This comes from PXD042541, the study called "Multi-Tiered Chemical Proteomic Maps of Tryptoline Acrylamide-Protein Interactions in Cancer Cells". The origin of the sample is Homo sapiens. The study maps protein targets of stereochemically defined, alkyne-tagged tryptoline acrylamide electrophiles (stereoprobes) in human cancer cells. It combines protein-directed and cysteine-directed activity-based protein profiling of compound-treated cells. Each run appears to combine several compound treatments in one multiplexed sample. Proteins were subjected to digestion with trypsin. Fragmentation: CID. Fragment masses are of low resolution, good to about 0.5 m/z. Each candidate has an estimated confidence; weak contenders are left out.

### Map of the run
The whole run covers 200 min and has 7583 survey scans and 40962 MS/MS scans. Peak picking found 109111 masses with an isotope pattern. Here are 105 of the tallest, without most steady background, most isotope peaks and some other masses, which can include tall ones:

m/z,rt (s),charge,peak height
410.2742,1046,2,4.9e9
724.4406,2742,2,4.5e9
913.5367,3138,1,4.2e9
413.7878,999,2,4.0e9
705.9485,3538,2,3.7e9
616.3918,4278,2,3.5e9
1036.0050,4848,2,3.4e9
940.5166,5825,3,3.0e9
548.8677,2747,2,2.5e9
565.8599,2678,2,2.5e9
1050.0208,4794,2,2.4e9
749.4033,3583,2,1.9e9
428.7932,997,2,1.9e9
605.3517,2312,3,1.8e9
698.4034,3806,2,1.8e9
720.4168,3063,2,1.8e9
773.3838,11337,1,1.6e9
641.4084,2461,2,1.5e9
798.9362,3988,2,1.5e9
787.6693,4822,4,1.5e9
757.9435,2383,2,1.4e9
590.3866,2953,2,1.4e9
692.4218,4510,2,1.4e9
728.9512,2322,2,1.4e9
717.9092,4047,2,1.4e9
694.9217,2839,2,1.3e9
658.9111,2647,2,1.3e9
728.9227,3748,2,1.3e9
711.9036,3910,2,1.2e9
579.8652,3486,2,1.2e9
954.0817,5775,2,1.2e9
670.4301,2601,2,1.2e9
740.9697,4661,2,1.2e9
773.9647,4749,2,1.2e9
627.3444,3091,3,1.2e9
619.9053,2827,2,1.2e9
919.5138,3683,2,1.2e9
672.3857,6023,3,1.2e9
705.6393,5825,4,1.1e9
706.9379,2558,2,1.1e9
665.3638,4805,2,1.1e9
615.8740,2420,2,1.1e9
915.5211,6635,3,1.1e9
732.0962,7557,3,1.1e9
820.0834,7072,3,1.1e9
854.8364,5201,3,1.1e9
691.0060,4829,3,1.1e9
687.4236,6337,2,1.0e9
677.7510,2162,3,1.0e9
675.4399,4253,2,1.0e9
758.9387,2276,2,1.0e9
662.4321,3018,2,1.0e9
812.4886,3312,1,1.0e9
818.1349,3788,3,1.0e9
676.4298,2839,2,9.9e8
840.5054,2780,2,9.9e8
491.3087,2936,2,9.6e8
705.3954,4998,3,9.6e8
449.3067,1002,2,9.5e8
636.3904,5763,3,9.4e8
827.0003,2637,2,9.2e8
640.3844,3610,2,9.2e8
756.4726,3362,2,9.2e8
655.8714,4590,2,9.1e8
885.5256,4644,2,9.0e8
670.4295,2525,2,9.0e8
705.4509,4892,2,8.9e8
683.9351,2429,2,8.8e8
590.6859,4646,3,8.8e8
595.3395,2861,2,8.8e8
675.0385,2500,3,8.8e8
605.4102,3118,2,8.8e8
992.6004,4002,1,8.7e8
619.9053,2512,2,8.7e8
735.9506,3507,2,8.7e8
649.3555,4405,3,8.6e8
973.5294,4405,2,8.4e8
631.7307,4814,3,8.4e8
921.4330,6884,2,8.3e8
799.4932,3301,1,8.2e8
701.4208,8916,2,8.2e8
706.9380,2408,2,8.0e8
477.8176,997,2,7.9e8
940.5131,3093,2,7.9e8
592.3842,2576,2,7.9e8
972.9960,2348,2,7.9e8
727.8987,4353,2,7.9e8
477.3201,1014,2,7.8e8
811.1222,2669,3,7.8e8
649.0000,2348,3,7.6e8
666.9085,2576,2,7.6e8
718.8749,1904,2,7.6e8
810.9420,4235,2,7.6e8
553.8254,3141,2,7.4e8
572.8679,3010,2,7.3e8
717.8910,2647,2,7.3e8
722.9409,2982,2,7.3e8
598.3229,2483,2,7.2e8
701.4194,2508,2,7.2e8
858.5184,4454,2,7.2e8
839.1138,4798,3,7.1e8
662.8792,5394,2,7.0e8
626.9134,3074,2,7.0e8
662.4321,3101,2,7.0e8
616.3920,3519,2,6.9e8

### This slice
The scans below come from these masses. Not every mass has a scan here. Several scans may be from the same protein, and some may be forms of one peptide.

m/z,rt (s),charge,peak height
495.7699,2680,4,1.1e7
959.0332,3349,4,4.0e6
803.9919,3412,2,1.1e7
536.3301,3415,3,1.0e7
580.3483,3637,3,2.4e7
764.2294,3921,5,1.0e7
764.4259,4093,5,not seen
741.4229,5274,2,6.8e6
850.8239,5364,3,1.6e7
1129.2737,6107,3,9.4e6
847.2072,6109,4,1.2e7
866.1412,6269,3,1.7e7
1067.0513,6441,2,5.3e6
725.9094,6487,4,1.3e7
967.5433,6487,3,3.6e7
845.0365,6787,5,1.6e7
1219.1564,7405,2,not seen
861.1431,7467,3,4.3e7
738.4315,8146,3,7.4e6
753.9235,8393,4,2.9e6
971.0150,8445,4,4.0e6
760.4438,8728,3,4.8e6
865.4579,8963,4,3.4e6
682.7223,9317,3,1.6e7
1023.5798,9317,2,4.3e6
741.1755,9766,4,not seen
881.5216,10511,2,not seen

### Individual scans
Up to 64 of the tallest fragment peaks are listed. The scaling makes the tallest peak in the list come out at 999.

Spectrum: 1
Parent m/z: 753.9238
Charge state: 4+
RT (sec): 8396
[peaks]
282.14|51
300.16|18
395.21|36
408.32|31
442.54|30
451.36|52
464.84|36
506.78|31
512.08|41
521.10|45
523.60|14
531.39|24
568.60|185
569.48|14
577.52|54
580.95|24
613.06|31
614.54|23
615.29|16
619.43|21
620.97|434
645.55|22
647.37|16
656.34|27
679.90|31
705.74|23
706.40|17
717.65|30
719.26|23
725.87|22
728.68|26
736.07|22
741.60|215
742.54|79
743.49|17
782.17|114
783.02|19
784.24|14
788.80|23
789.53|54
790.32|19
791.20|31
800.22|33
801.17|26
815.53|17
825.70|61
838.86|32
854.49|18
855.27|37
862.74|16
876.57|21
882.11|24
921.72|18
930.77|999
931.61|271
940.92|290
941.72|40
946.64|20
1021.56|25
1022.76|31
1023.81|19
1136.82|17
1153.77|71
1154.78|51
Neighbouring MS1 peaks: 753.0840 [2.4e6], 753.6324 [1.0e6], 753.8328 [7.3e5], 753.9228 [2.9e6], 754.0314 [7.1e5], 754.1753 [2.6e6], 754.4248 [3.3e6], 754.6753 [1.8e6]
What each peak is:
y1 451.36
b2 531.39
b8-H2O++ 568.60
y2 614.54
y14+++ 620.97
b4 741.60
b4 iso1 742.54
y11++ 782.17
y13++ 882.11
y14++ 930.77
b8 1153.77
b8 iso1 1154.78
Potential peptides:
#1 (tmtpro)-LLPIPDSLPISPDDGQHADIYK(tmtpro) (prob. 90%)
Protein: Run domain Beclin-1-interacting and cysteine-rich domain-containing protein (RUBCN, Q92622)

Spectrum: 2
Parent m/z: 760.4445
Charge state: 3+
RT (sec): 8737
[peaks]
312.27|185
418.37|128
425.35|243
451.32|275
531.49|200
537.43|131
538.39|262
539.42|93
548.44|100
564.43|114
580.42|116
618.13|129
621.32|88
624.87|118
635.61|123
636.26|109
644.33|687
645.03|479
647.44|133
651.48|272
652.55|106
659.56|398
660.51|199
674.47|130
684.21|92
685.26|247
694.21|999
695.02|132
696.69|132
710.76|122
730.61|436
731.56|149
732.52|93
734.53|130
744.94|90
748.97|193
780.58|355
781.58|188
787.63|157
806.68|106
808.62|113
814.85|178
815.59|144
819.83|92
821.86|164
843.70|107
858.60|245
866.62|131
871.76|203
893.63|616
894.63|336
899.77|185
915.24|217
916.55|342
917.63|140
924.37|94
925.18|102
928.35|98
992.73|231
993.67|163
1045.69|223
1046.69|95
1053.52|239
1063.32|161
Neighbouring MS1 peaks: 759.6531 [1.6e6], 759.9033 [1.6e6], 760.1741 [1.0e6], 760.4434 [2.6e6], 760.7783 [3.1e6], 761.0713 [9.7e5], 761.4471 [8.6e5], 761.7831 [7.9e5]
What each peak is:
y2 312.27
b1 418.37
y3 425.35
b2 531.49
y4 538.39
y4 iso1 539.42
b8++ 580.42
y10++ 618.13
b9-H2O++ 635.61
b9++ 644.33
y5 651.48
y5 iso1 652.55
b3 659.56
b3 iso1 660.51
b10++ 694.21
b4 730.61
b4 iso1 731.56
y6 780.58
y6 iso1 781.58
b5 787.63
b13++ 871.76
y7 893.63
y7 iso1 894.63
b6 916.55
b6 iso1 917.63
b14++ 928.35
y8 992.73
y8 iso1 993.67
b7 1045.69
b7 iso1 1046.69
Potential peptides:
#1 (tmtpro)-LLQAGEENQVLELLIHR (prob. 99%)
Protein: Mediator of RNA polymerase II transcription subunit 4 (MED4, Q9NPJ6)

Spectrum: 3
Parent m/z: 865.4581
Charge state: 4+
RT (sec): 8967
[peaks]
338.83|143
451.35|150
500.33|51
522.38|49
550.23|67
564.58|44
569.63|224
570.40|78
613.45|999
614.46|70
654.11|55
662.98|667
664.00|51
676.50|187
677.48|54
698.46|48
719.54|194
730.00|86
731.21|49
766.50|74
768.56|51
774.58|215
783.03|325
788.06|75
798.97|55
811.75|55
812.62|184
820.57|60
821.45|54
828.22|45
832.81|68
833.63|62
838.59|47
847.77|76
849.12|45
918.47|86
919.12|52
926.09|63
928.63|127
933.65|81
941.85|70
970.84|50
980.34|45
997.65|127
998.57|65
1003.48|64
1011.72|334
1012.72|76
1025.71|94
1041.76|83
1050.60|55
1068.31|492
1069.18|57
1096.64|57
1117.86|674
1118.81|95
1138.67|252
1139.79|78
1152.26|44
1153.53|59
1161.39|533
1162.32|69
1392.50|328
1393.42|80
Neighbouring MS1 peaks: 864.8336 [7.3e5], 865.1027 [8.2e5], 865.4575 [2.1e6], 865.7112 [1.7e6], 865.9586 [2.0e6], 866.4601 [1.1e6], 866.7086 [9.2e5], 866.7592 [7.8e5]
What each peak is:
y3++ 338.83
y1 451.35
y6++ 500.33
y8++ 613.45
y9++ 662.98
y3 676.50
y3 iso1 677.48
y10++ 719.54
b4 766.50
y18+++ 774.58
b14++ 918.47
y13++ 933.65
b15++ 1011.72
b6 1025.71
y15++ 1041.76
b16++ 1068.31
b17++ 1117.86
b7 1138.67
b7 iso1 1139.79
y18++ 1161.39
b22++ 1392.50
Potential peptides:
#1 (tmtpro)-QFEGMQLPAASELEWLVPEHDAPQK(tmtpro) (prob. 99%)
Protein: Run domain Beclin-1-interacting and cysteine-rich domain-containing protein (RUBCN, Q92622)

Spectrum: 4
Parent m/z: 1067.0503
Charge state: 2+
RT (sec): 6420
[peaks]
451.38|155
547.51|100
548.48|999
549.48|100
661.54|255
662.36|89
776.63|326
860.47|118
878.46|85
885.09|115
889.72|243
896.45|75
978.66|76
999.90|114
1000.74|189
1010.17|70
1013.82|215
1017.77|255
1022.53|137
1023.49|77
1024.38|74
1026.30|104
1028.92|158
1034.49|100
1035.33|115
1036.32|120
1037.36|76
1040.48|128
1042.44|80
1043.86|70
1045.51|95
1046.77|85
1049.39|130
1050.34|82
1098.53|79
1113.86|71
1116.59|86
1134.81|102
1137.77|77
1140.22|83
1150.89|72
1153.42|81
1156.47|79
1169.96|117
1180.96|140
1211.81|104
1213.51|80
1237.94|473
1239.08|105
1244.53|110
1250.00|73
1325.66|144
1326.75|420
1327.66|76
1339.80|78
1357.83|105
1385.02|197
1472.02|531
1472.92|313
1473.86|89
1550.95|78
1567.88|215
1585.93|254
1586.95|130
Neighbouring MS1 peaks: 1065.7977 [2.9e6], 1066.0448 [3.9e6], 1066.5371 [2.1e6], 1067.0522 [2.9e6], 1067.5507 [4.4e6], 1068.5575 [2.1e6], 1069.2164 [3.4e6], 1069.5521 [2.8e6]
What each peak is:
y1 451.38
y2 548.48
y2 iso1 549.48
y3 661.54
y4 776.63
b8-H2O 878.46
y5 889.72
b8 896.45
y6-NH3 1000.74
y6 1017.77
b10-H2O 1098.53
b10 1116.59
y7 1180.96
y8 1237.94
y8 iso1 1239.08
b11 1244.53
b12-H2O 1339.80
b12 1357.83
y9 1385.02
y10 1472.02
y10 iso1 1472.92
b14-H2O 1567.88
b14 1585.93
b14 iso1 1586.95
Potential peptides:
#1 MQDTSVSFGYQLDLPK(tmtpro) (prob. 99%)
Protein: Mitochondrial import receptor subunit TOM40 homolog (TOMM40, O96008)

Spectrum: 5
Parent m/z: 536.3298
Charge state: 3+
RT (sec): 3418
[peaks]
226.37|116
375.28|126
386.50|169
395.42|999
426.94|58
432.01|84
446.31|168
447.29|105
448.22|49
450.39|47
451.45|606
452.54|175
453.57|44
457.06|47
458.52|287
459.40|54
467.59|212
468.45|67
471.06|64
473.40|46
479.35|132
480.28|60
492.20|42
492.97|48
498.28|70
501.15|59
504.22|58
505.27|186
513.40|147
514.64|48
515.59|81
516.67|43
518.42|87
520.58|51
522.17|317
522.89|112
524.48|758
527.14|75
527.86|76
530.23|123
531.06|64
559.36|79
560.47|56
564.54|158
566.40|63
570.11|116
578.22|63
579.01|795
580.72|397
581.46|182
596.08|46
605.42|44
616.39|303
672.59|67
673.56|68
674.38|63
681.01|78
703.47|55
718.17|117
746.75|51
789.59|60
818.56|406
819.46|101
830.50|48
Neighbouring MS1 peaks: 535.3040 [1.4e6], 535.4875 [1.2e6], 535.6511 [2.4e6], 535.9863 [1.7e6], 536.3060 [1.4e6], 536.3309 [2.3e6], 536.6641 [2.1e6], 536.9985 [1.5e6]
What each peak is:
y1++ 226.37
y4++ 395.42
y1 451.45
y1 iso1 452.54
b6++ 458.52
b2 505.27
b7-H2O++ 513.40
b7++ 522.17
y2 564.54
b8-H2O++ 570.11
b8++ 579.01
b4 703.47
y4 789.59
b5 818.56
b5 iso1 819.46
Potential peptides:
#1 (tmtpro)-SLPTDPQLK(tmtpro) (prob. 98%)
Protein: GRAM domain-containing protein 4 (GRAMD4, Q6IC98)

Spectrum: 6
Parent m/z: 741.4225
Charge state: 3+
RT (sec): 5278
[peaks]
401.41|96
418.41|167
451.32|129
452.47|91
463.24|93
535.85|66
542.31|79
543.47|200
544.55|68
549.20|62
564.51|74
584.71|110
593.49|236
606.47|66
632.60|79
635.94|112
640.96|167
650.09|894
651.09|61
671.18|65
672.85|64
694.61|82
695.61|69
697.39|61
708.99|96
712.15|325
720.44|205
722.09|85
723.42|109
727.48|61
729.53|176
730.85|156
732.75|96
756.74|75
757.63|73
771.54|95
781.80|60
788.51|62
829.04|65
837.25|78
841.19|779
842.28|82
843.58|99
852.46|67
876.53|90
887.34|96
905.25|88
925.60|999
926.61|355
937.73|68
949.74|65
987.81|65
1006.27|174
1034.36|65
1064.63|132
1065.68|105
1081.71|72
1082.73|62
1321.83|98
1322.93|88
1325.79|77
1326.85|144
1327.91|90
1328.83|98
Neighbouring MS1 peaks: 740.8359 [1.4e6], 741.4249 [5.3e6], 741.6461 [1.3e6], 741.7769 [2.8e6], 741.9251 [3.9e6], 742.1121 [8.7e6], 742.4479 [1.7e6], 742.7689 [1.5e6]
What each peak is:
y12+++ 463.24
y10++ 593.49
y11++ 650.09
y13-H2O++ 720.44
y13++ 729.53
b13-H2O++ 852.46
Potential peptides:
#1 (tmtpro)-FLSLASNPGM(ox)RINLVNR (prob. 35%)
Protein: Isoform 2 of Serine/threonine-protein kinase Nek2 (NEK2, P51955-2), if the peptide is right

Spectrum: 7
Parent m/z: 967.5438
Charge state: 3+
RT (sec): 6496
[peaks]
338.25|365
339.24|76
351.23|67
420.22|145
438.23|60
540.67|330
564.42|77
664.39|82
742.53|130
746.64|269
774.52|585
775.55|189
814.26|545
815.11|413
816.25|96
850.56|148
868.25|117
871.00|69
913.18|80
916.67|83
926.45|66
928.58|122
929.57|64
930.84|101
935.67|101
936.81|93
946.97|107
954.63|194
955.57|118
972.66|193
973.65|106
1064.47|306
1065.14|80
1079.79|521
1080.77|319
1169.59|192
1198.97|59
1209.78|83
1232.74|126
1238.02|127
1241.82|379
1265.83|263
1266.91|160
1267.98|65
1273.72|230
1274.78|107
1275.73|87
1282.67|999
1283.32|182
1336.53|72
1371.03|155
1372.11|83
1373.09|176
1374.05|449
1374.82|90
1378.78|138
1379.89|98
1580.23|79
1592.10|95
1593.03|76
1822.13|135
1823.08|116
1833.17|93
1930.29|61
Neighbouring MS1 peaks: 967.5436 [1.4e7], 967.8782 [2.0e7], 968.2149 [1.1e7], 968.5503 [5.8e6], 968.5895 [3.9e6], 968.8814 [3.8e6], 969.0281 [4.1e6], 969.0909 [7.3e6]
What each peak is:
y2 338.25
b1 420.22
y6++ 540.67
b3 564.42
y10++ or a5 746.64
b5 774.52
b5 iso1 775.55
y13++ 868.25
y14++ 916.67
b7-H2O 954.63
b7-H2O iso1 955.57
b7 972.66
b7 iso1 973.65
y17++ 1064.47
y6 1079.79
y6 iso1 1080.77
y19++ 1169.59
y8 1265.83
y8 iso1 1266.91
b20++ 1282.67
y9 1378.78
y9 iso1 1379.89
b16 1822.13
b16 iso1 1823.08
Potential peptides:
#1 (tmtpro)-DSGPLPTPPGVSLLGEPPK(tmtpro)DYR (prob. 99%)
Protein: Isoform 2 of Ribonucleoprotein PTB-binding 1 (RAVER1, Q8IY67-2)

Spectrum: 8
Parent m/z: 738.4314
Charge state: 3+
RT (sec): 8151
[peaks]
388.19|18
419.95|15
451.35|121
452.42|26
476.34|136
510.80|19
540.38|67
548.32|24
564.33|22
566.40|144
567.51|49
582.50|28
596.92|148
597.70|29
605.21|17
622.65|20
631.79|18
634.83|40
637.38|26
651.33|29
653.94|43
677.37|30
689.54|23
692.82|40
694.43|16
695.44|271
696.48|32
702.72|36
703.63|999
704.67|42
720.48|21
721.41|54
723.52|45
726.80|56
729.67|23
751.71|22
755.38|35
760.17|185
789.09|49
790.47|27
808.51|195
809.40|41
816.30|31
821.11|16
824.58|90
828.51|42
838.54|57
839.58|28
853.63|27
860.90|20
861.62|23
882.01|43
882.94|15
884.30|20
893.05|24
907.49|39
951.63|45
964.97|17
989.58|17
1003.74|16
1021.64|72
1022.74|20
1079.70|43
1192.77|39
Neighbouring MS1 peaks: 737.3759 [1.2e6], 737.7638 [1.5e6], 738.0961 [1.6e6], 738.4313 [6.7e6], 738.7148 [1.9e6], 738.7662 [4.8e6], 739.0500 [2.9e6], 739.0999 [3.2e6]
What each peak is:
y1 451.35
y1 iso1 452.42
b6++ 476.34
b7++ 540.38
y2 566.40
y2 iso1 567.51
b8++ 596.92
b9++ 653.94
y3 695.44
y3 iso1 696.48
b10++ 703.63
b11++ 760.17
y4-H2O 790.47
y4 808.51
y4 iso1 809.40
b12++ 824.58
b5 838.54
b5 iso1 839.58
b13++ 882.01
y5 907.49
b6 951.63
y6 1021.64
y6 iso1 1022.74
b7 1079.70
b8 1192.77
Potential peptides:
#1 (tmtpro)-ALDYALQINVIEDK(tmtpro) (prob. 99%)
Protein: Arf-GAP with coiled-coil, ANK repeat and PH domain-containing protein 1 (ACAP1, Q15027)

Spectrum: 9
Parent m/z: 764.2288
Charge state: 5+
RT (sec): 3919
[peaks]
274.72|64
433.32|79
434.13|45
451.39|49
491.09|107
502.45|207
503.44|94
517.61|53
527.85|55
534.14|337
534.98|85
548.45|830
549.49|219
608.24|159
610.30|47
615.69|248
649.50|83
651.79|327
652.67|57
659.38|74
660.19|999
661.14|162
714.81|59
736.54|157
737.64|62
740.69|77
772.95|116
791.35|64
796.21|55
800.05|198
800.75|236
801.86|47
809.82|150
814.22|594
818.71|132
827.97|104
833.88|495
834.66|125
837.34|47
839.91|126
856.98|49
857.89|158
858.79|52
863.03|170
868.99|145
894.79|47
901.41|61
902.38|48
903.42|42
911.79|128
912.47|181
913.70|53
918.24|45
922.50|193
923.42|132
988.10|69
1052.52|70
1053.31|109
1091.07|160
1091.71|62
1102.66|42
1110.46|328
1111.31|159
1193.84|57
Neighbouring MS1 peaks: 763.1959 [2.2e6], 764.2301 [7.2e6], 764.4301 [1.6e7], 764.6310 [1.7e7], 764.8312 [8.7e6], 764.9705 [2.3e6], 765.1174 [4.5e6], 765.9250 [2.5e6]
What each peak is:
y2++ 274.72
y1 451.39
y3++ 491.09
y2 548.45
y2 iso1 549.49
y5++ 608.24
y6++ 651.79
b6++ 660.19
y9++ 800.05
y17+++ 833.88
b11++ or y11++ 922.50
b13++ 1052.52
b14++ 1110.46
Potential peptides:
#1 (tmtpro)-QK(tmtpro)PQEVPQENGMEDPSISFSK(tmtpro)PK(tmtpro) (prob. 99%)
Protein: Nucleolar protein 56 (NOP56, O00567)

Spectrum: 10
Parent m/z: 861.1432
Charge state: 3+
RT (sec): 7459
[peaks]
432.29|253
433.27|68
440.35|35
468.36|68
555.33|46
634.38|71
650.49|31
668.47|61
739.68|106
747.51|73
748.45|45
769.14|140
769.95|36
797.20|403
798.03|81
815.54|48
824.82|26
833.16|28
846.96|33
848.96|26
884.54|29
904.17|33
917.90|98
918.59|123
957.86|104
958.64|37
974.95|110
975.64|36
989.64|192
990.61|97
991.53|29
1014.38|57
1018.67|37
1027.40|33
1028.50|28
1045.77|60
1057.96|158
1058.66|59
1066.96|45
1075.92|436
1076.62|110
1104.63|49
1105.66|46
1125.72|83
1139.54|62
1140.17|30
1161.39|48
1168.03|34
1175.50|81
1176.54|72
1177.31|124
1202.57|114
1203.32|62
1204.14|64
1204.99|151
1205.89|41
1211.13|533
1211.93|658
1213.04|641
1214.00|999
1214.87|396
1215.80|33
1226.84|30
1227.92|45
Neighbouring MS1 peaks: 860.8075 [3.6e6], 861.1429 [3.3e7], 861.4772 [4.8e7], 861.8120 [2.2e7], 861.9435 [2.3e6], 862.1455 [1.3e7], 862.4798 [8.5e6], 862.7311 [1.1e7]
What each peak is:
y4 432.29
y4 iso1 433.27
a1 440.35
b1 468.36
b2 555.33
y6 634.38
b3-H2O 650.49
b3 668.47
b7++ 739.68
y7 747.51
y7 iso1 748.45
y11++ 769.14
b8++ 797.20
b4 815.54
b10++ 917.90
y14++ 957.86
b11++ 974.95
y9 989.64
y9 iso1 990.61
y15++ 1014.38
b6 1045.77
y16++ 1057.96
b13++ 1075.92
y10 1104.63
Potential peptides:
#1 (tmtpro)-YSIFTEK(tmtpro)DEILSDVASR (prob. 99%)
Protein: Cysteine protease ATG4B (ATG4B, Q9Y4P1)

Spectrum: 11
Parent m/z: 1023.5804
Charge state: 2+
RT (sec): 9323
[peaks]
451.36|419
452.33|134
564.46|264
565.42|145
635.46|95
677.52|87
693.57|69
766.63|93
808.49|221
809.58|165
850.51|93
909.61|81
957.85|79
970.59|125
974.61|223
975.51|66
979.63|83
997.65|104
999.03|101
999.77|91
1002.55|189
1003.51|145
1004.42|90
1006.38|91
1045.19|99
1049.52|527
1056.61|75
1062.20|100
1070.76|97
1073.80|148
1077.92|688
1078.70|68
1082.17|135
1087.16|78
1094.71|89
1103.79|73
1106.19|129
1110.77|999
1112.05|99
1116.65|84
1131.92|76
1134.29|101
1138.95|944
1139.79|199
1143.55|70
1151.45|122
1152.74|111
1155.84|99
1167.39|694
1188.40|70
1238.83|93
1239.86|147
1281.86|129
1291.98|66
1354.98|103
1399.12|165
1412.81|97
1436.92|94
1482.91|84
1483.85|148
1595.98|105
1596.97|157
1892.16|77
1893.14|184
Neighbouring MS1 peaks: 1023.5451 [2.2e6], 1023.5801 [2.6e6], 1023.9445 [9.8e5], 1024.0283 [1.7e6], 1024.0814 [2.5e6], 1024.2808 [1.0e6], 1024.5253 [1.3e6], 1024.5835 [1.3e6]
What each peak is:
y1 451.36
b1 452.33
y2 564.46
b2 565.42
y3 635.46
y9++ 677.52
b3 693.57
y4 766.63
b4 808.49
b5 909.61
y8 1238.83
b10 1482.91
b11 1595.98
Potential peptides:
#1 (tmtpro)-FLQDTIEEMALK(tmtpro) (prob. 99%)
Protein: Mitochondrial proton/calcium exchanger protein (LETM1, O95202)

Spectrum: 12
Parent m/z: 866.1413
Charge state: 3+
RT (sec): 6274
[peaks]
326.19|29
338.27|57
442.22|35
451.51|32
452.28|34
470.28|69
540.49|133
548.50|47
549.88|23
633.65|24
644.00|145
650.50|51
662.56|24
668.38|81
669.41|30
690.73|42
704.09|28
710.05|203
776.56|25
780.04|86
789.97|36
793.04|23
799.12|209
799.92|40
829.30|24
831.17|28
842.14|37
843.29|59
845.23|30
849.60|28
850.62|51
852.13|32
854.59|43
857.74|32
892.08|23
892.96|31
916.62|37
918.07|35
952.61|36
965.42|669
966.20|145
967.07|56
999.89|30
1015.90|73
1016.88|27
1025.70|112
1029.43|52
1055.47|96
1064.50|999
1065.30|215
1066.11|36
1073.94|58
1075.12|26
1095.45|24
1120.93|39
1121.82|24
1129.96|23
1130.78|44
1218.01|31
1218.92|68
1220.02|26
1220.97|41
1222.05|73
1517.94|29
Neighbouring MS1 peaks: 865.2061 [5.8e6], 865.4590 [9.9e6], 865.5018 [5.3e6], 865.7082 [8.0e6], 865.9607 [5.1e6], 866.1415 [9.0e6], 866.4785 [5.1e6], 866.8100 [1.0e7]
Compared with scan 7, this peptide measures about 304.21 Da lighter. Recurring here: scan 7's y2, y6++, y14++ and y17++. Shifted by that mass: scan 7's b5 to 470.28, b7 to 668.38, b16 to 1517.94.
What each peak is:
y2 338.27
b5-H2O 452.28
b5 470.28
y6++ 540.49
y15+++ 644.00
b7 668.38
b7 iso1 669.41
y17+++ 710.05
y19+++ 780.04
y11++ 789.97
y20+++ or b17-H2O++ 799.12
y14++ 916.62
y15++ 965.42
y16++ 1015.90
y17-H2O++ or y17-NH3++ 1055.47
y17++ 1064.50
b16 1517.94
Potential peptides:
#1 DSGPLPTPPGVSLLGEPPK(tmtpro)DYR (prob. 90%)
Protein: Isoform 2 of Ribonucleoprotein PTB-binding 1 (RAVER1, Q8IY67-2)

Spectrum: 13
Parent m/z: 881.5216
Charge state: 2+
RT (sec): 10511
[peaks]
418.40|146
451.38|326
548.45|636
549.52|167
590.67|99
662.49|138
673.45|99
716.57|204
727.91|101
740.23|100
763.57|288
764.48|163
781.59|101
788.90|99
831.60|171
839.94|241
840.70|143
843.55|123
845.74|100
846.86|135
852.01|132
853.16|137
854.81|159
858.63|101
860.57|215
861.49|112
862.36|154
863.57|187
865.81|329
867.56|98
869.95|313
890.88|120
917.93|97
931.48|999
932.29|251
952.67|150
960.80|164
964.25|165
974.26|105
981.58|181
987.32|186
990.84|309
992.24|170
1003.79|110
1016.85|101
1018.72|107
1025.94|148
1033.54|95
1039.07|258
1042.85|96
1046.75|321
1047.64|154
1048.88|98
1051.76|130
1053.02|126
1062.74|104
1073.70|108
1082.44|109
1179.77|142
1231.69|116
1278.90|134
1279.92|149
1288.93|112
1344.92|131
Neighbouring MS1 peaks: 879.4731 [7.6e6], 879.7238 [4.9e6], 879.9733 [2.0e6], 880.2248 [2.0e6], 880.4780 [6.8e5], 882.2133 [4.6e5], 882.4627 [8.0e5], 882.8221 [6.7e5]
What each peak is:
b1 418.40
y6 716.57
y7 831.60
b7 1046.75
b7 iso1 1047.64
y9 1073.70
y11 1231.69
b9 1288.93
y12 1344.92
Potential peptides:
#1 (tmtpro)-LLSALEDLEVLSR (prob. 99%)
Protein: Mediator of RNA polymerase II transcription subunit 4 (MED4, Q9NPJ6)

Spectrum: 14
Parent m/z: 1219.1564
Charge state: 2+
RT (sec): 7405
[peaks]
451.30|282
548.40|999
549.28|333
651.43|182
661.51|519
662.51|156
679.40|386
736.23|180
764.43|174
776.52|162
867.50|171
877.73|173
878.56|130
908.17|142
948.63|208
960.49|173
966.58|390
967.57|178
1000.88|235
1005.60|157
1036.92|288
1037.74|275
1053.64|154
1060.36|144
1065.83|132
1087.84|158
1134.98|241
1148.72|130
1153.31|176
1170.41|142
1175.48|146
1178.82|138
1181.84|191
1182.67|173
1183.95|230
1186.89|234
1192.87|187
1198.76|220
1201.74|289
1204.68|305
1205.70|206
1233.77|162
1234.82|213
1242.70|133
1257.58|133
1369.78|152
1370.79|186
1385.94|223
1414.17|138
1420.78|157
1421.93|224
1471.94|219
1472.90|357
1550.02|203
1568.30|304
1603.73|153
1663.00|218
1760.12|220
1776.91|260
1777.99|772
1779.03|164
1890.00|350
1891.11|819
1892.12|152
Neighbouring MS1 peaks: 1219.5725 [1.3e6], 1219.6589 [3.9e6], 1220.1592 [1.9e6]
Relative to scan 4, this peptide measures about 304.21 Da heavier. Recurring here: that scan's y1, y2, y3, y4 and y10. Shifted by that mass: scan 4's b10 to 1420.78, b14 to 1890.00.
What each peak is:
y1 451.30
y2 548.40
y2 iso1 549.28
a3 651.43
y3 661.51
y3 iso1 662.51
b3 679.40
y4 776.52
b5 867.50
b6-H2O 948.63
b6 966.58
b6 iso1 967.57
b7 1053.64
b9 1257.58
b10 1420.78
y10 1471.94
b13 1776.91
b14 1890.00
Potential peptides:
#1 (tmtpro)-MQDTSVSFGYQLDLPK(tmtpro) (prob. 99%)
Protein: Mitochondrial import receptor subunit TOM40 homolog (TOMM40, O96008)

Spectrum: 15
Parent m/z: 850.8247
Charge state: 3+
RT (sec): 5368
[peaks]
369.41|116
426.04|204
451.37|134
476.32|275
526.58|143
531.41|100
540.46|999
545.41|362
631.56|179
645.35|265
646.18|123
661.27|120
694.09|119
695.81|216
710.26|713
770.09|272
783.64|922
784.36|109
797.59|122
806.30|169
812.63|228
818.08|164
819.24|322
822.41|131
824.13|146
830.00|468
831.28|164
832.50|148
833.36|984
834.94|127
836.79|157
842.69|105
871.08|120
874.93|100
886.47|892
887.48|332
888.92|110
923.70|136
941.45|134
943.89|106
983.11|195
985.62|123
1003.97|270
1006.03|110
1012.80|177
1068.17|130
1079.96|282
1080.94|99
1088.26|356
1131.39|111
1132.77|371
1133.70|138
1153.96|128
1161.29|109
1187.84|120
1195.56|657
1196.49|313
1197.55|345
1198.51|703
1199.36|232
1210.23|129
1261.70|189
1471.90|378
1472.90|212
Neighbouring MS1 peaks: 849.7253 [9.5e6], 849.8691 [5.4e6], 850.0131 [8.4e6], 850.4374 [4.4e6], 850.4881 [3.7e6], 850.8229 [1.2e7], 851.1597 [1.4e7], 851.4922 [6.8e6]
What each peak is:
b1++ 369.41
b2++ 426.04
b4++ 540.46
y4 545.41
y10++ 631.56
b7++ 710.26
b8++ 783.64
b9-H2O++ 824.13
b9++ 833.36
y7 886.47
y7 iso1 887.48
a3 923.70
y8 985.62
b12++ 1003.97
b13++ 1068.17
b4 1079.96
b4 iso1 1080.94
y9 1132.77
y9 iso1 1133.70
y10 1261.70
y12 1471.90
y12 iso1 1472.90
Potential peptides:
#1 (tmtpro)-K(tmtpro)LTQPIEFVPEDEIQR (prob. 99%)
Protein: RNA-binding protein 41 (RBM41, Q96IZ5)

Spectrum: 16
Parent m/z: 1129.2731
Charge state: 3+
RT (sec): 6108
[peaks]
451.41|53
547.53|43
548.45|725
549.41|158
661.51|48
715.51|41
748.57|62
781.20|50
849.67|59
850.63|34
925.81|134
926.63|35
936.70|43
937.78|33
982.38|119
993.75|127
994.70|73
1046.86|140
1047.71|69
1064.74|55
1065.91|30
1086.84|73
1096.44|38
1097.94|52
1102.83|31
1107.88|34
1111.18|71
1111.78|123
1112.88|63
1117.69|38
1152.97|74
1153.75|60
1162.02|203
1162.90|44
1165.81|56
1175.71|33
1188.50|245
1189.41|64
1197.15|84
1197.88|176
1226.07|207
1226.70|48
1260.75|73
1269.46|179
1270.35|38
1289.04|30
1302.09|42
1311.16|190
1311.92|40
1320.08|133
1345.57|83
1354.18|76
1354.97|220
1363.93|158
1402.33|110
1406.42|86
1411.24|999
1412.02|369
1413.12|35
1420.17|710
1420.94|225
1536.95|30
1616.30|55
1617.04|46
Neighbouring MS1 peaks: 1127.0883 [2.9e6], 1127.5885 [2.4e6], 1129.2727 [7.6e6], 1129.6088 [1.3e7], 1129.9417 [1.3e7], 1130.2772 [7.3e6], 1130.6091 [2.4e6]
What each peak is:
y1 451.41
y2 548.45
y2 iso1 549.41
y3 661.51
b7++ 715.51
y4 748.57
y5 849.67
y5 iso1 850.63
b11++ 925.81
y6 936.70
b12++ 982.38
y7 993.75
y7 iso1 994.70
b13++ 1046.86
y8 1064.74
y8 iso1 1065.91
b14++ 1111.18
b15++ 1162.02
y9 1165.81
b16-H2O++ or b16-NH3++ 1188.50
b16++ 1197.15
b17++ 1226.07
b18++ 1269.46
b19++ 1320.08
b20-H2O++ 1354.18
b21++ 1420.17
y12 1536.95
Potential peptides:
#1 (tmtpro)-SFSK(tmtpro)EELMSSDLEETAGSTSIPK(tmtpro) (prob. 99%)
Protein: Nucleolar protein 56 (NOP56, O00567)

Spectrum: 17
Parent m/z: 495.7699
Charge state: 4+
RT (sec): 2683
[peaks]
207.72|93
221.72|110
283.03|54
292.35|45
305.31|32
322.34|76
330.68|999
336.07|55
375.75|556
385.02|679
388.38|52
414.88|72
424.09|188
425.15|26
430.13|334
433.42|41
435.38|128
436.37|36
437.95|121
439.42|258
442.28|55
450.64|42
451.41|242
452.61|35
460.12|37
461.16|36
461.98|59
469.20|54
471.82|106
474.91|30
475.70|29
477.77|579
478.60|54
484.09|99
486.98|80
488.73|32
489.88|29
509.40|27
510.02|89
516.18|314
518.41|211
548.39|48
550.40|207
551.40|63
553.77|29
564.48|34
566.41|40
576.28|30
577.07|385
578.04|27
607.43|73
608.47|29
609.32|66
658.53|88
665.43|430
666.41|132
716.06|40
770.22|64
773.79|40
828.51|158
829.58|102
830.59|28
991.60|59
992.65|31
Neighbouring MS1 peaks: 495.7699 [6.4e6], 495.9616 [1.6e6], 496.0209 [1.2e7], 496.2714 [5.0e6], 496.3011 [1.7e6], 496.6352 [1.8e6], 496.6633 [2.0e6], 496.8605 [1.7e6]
What each peak is:
b1++ 221.72
y2 322.34
y6++ 414.88
y3 435.38
y3 iso1 436.37
b2++ 437.95
b5+++ 439.42
b1 442.28
b6+++ 477.77
b7+++ 516.18
y4 550.40
y4 iso1 551.40
b4++ 577.07
b5++ 658.53
y5 665.43
y5 iso1 666.41
b6++ 716.06
y9++ 770.22
y6 828.51
y6 iso1 829.58
y7 991.60
y7 iso1 992.65
Potential peptides:
#1 (tmtpro)-HK(tmtpro)DYYDDLFR (prob. 99%)
Protein: Zinc finger protein Rlf (RLF, Q13129)

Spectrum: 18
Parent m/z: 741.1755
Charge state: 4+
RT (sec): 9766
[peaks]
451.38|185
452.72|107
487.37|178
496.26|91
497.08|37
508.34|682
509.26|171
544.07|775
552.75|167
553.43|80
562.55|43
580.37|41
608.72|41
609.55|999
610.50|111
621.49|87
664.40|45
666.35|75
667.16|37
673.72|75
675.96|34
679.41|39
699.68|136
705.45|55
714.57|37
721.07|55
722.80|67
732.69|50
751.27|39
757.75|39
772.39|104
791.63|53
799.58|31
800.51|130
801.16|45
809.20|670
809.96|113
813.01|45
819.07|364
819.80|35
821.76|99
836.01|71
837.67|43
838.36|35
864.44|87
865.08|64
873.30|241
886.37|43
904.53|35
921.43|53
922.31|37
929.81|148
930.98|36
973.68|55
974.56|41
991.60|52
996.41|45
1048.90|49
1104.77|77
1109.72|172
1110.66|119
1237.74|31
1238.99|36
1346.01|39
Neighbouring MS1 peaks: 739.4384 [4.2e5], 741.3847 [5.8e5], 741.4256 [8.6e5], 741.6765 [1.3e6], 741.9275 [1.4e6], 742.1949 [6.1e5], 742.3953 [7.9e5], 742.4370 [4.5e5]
What each peak is:
y1 451.38
y2 508.34
y2 iso1 509.26
b8++ 609.55
y3 621.49
b4 791.63
y12++ 809.20
y13-H2O++ or y13-NH3++ 864.44
y13++ 873.30
b5 904.53
y14++ 929.81
b6 991.60
b7 1104.77
Potential peptides:
#1 (tmtpro)-EVEEISLLQPQVEESVLNLGK(tmtpro) (prob. 90%)
Protein: Nucleolar protein 56 (NOP56, O00567)

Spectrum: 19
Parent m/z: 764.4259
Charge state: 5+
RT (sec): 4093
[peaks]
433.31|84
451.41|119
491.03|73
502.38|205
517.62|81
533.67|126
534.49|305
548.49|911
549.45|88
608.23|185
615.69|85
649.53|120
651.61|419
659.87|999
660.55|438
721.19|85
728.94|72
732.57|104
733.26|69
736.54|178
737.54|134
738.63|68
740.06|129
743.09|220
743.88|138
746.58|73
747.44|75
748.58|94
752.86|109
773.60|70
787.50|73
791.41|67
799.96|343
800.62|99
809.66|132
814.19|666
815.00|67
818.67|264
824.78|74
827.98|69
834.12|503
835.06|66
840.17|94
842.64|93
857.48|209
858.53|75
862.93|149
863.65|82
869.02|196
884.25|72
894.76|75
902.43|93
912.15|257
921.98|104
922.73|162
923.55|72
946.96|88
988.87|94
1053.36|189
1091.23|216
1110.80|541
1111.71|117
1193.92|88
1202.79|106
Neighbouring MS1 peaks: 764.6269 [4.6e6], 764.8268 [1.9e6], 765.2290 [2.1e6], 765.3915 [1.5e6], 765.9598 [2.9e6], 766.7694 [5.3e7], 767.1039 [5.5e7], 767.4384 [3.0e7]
Compared with scan 9, the neutral mass is about 0.99 Da heavier. Shared peaks include scan 9's b6++, b14++, y1, y2, y3++, y6++, y9++ and y17+++.
What each peak is:
y1 451.41
y3++ 491.03
y4++ 534.49
y2 548.49
y2 iso1 549.45
y6++ 651.61
b6++ 659.87
y9++ 799.96
y17+++ 834.12
y10++ 857.48
b10++ 894.76
y11++ 921.98
b12++ 988.87
b13++ 1053.36
b21+++ 1091.23
b14++ 1110.80
b16++ or b5-NH3 1202.79
Potential peptides:
#1 (tmtpro)-QK(tmtpro)PQEVPQEN(deam)GMEDPSISFSK(tmtpro)PK(tmtpro) (prob. 75%)
#2 (tmtpro)-QK(tmtpro)PQEVPQ(deam)ENGMEDPSISFSK(tmtpro)PK(tmtpro) (prob. 5%)
#3 (tmtpro)-QK(tmtpro)PQ(deam)EVPQENGMEDPSISFSK(tmtpro)PK(tmtpro) (prob. 5%)
These differ only in where the modification sits.
Protein: Nucleolar protein 56 (NOP56, O00567)

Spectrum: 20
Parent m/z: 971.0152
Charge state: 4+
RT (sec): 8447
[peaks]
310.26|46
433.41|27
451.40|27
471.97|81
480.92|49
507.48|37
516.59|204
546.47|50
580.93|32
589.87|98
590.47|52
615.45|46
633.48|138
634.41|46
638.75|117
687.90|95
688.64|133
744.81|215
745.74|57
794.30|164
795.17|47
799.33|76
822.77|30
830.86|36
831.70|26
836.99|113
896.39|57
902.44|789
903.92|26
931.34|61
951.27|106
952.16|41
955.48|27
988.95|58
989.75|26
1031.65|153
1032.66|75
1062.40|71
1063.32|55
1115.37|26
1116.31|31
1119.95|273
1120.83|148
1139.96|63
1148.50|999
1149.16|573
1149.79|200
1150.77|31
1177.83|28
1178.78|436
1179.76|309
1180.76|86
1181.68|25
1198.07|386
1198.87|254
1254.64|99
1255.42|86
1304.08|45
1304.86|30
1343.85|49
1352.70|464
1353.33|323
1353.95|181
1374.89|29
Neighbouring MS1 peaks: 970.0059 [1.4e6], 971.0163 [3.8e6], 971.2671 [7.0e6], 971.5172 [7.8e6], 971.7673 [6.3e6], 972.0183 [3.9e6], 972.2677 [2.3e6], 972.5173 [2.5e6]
What each peak is:
b1 433.41
b7++ 516.59
b2 546.47
b8++ 589.87
b3 633.48
b3 iso1 634.41
b9++ 638.75
b10++ 687.90
b11++ 744.81
b12++ 794.30
y18++ 931.34
y27+++ 951.27
b7 1031.65
b7 iso1 1032.66
y20++ 1062.40
y21++ 1119.95
y22++ 1148.50
b8 1178.78
b8 iso1 1179.76
y23++ 1198.07
y25++ 1304.08
y26++ 1352.70
b10 1374.89
Potential peptides:
#1 (tmtpro)-QLSPTEAFPVLVGDM(ox)DNSGSLNAQVIHQLGPGLR (prob. 90%)
Protein: Mitochondrial import receptor subunit TOM40 homolog (TOMM40, O96008)

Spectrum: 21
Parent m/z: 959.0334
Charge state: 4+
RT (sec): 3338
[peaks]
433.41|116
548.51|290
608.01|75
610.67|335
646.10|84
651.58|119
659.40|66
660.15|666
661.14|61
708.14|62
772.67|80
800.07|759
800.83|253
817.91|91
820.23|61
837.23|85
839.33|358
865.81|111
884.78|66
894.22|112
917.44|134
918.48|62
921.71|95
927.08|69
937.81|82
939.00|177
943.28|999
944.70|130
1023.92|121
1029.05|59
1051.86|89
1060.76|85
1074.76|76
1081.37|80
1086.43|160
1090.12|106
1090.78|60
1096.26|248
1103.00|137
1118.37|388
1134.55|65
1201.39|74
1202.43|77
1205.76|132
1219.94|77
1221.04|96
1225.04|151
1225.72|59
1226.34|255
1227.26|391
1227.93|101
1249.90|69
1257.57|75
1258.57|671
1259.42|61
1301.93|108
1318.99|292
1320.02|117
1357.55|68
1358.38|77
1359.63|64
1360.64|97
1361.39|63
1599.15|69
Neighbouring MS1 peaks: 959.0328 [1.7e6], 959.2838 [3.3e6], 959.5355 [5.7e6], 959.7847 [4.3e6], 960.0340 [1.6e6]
Against scan 9, this peptide measures about 16.00 Da heavier. Shared peaks include that scan's b6++, y2, y5++, y6++ and y9++. Moved by the same mass, divided by the ion's charge: that scan's b13++ to 1060.76, b14++ to 1118.37, y17+++ to 839.33.
What each peak is:
y2 548.51
y5++ 608.01
b5++ 610.67
y6++ 651.58
b6++ 660.15
y7++ 708.14
b8++ 772.67
y9++ 800.07
b9++ 837.23
y17+++ 839.33
b2 865.81
b10++ 894.22
b3-H2O 944.70
b13-H2O++ 1051.86
b13++ 1060.76
y14++ 1081.37
b4 1090.78
b21+++ 1096.26
b14++ 1118.37
y22+++ 1134.55
b5 1219.94
y17++ 1258.57
y6 1301.93
b6 1318.99
b6 iso1 1320.02
y9 1599.15
Potential peptides:
#1 (tmtpro)-QK(tmtpro)PQEVPQENGM(ox)EDPSISFSK(tmtpro)PK(tmtpro) (prob. 99%)
Protein: Nucleolar protein 56 (NOP56, O00567)

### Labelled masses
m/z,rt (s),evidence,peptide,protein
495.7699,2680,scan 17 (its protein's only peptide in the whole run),(tmtpro)-HK(tmtpro)DYYDDLFR,RLF (rests on one peptide)
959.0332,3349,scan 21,(tmtpro)-QK(tmtpro)PQEVPQENGM(ox)EDPSISFSK(tmtpro)PK(tmtpro),NOP56
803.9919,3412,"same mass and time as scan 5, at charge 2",(tmtpro)-SLPTDPQLK(tmtpro),GRAMD4
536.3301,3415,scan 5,(tmtpro)-SLPTDPQLK(tmtpro),GRAMD4
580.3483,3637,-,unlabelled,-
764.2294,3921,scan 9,(tmtpro)-QK(tmtpro)PQEVPQENGMEDPSISFSK(tmtpro)PK(tmtpro),NOP56
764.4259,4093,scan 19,(tmtpro)-QK(tmtpro)PQEVPQEN(deam)GMEDPSISFSK(tmtpro)PK(tmtpro) (site uncertain),NOP56
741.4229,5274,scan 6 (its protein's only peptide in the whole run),(tmtpro)-FLSLASNPGM(ox)RINLVNR (only a guess),"NEK2, if the peptide is right (rests on one peptide)"
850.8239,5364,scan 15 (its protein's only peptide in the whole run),(tmtpro)-K(tmtpro)LTQPIEFVPEDEIQR,RBM41 (rests on one peptide)
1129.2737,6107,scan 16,(tmtpro)-SFSK(tmtpro)EELMSSDLEETAGSTSIPK(tmtpro),NOP56
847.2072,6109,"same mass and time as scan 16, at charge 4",(tmtpro)-SFSK(tmtpro)EELMSSDLEETAGSTSIPK(tmtpro),NOP56
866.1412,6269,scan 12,DSGPLPTPPGVSLLGEPPK(tmtpro)DYR,RAVER1
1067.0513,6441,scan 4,MQDTSVSFGYQLDLPK(tmtpro),TOMM40
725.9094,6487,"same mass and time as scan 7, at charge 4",(tmtpro)-DSGPLPTPPGVSLLGEPPK(tmtpro)DYR,RAVER1
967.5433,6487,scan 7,(tmtpro)-DSGPLPTPPGVSLLGEPPK(tmtpro)DYR,RAVER1
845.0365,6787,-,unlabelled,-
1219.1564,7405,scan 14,(tmtpro)-MQDTSVSFGYQLDLPK(tmtpro),TOMM40
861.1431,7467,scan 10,(tmtpro)-YSIFTEK(tmtpro)DEILSDVASR,ATG4B
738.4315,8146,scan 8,(tmtpro)-ALDYALQINVIEDK(tmtpro),ACAP1
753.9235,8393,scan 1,(tmtpro)-LLPIPDSLPISPDDGQHADIYK(tmtpro),RUBCN
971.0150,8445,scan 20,(tmtpro)-QLSPTEAFPVLVGDM(ox)DNSGSLNAQVIHQLGPGLR,TOMM40
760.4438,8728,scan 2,(tmtpro)-LLQAGEENQVLELLIHR,MED4
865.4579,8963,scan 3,(tmtpro)-QFEGMQLPAASELEWLVPEHDAPQK(tmtpro),RUBCN
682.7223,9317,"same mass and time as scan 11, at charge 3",(tmtpro)-FLQDTIEEMALK(tmtpro),LETM1
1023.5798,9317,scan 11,(tmtpro)-FLQDTIEEMALK(tmtpro),LETM1
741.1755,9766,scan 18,(tmtpro)-EVEEISLLQPQVEESVLNLGK(tmtpro),NOP56
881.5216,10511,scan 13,(tmtpro)-LLSALEDLEVLSR,MED4

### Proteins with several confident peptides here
- Scans 1 and 3: 2 peptides of Run domain Beclin-1-interacting and cysteine-rich domain-containing protein (RUBCN, Q92622). These scans cover residues 636-682 of its 972 residues.
- Scans 2 and 13: 2 peptides of Mediator of RNA polymerase II transcription subunit 4 (MED4, Q9NPJ6). These scans cover residues 30-42 and 56-72 of its 270 residues.
- Scans 4, 14 and 20: 2 peptides of Mitochondrial import receptor subunit TOM40 homolog (TOMM40, O96008). These scans cover residues 140-173 and 294-309 of its 361 residues.
- Scans 9, 16, 18, 19 and 21: 3 peptides of Nucleolar protein 56 (NOP56, O00567). These scans cover residues 21-41, 485-507 and 511-533 of its 594 residues.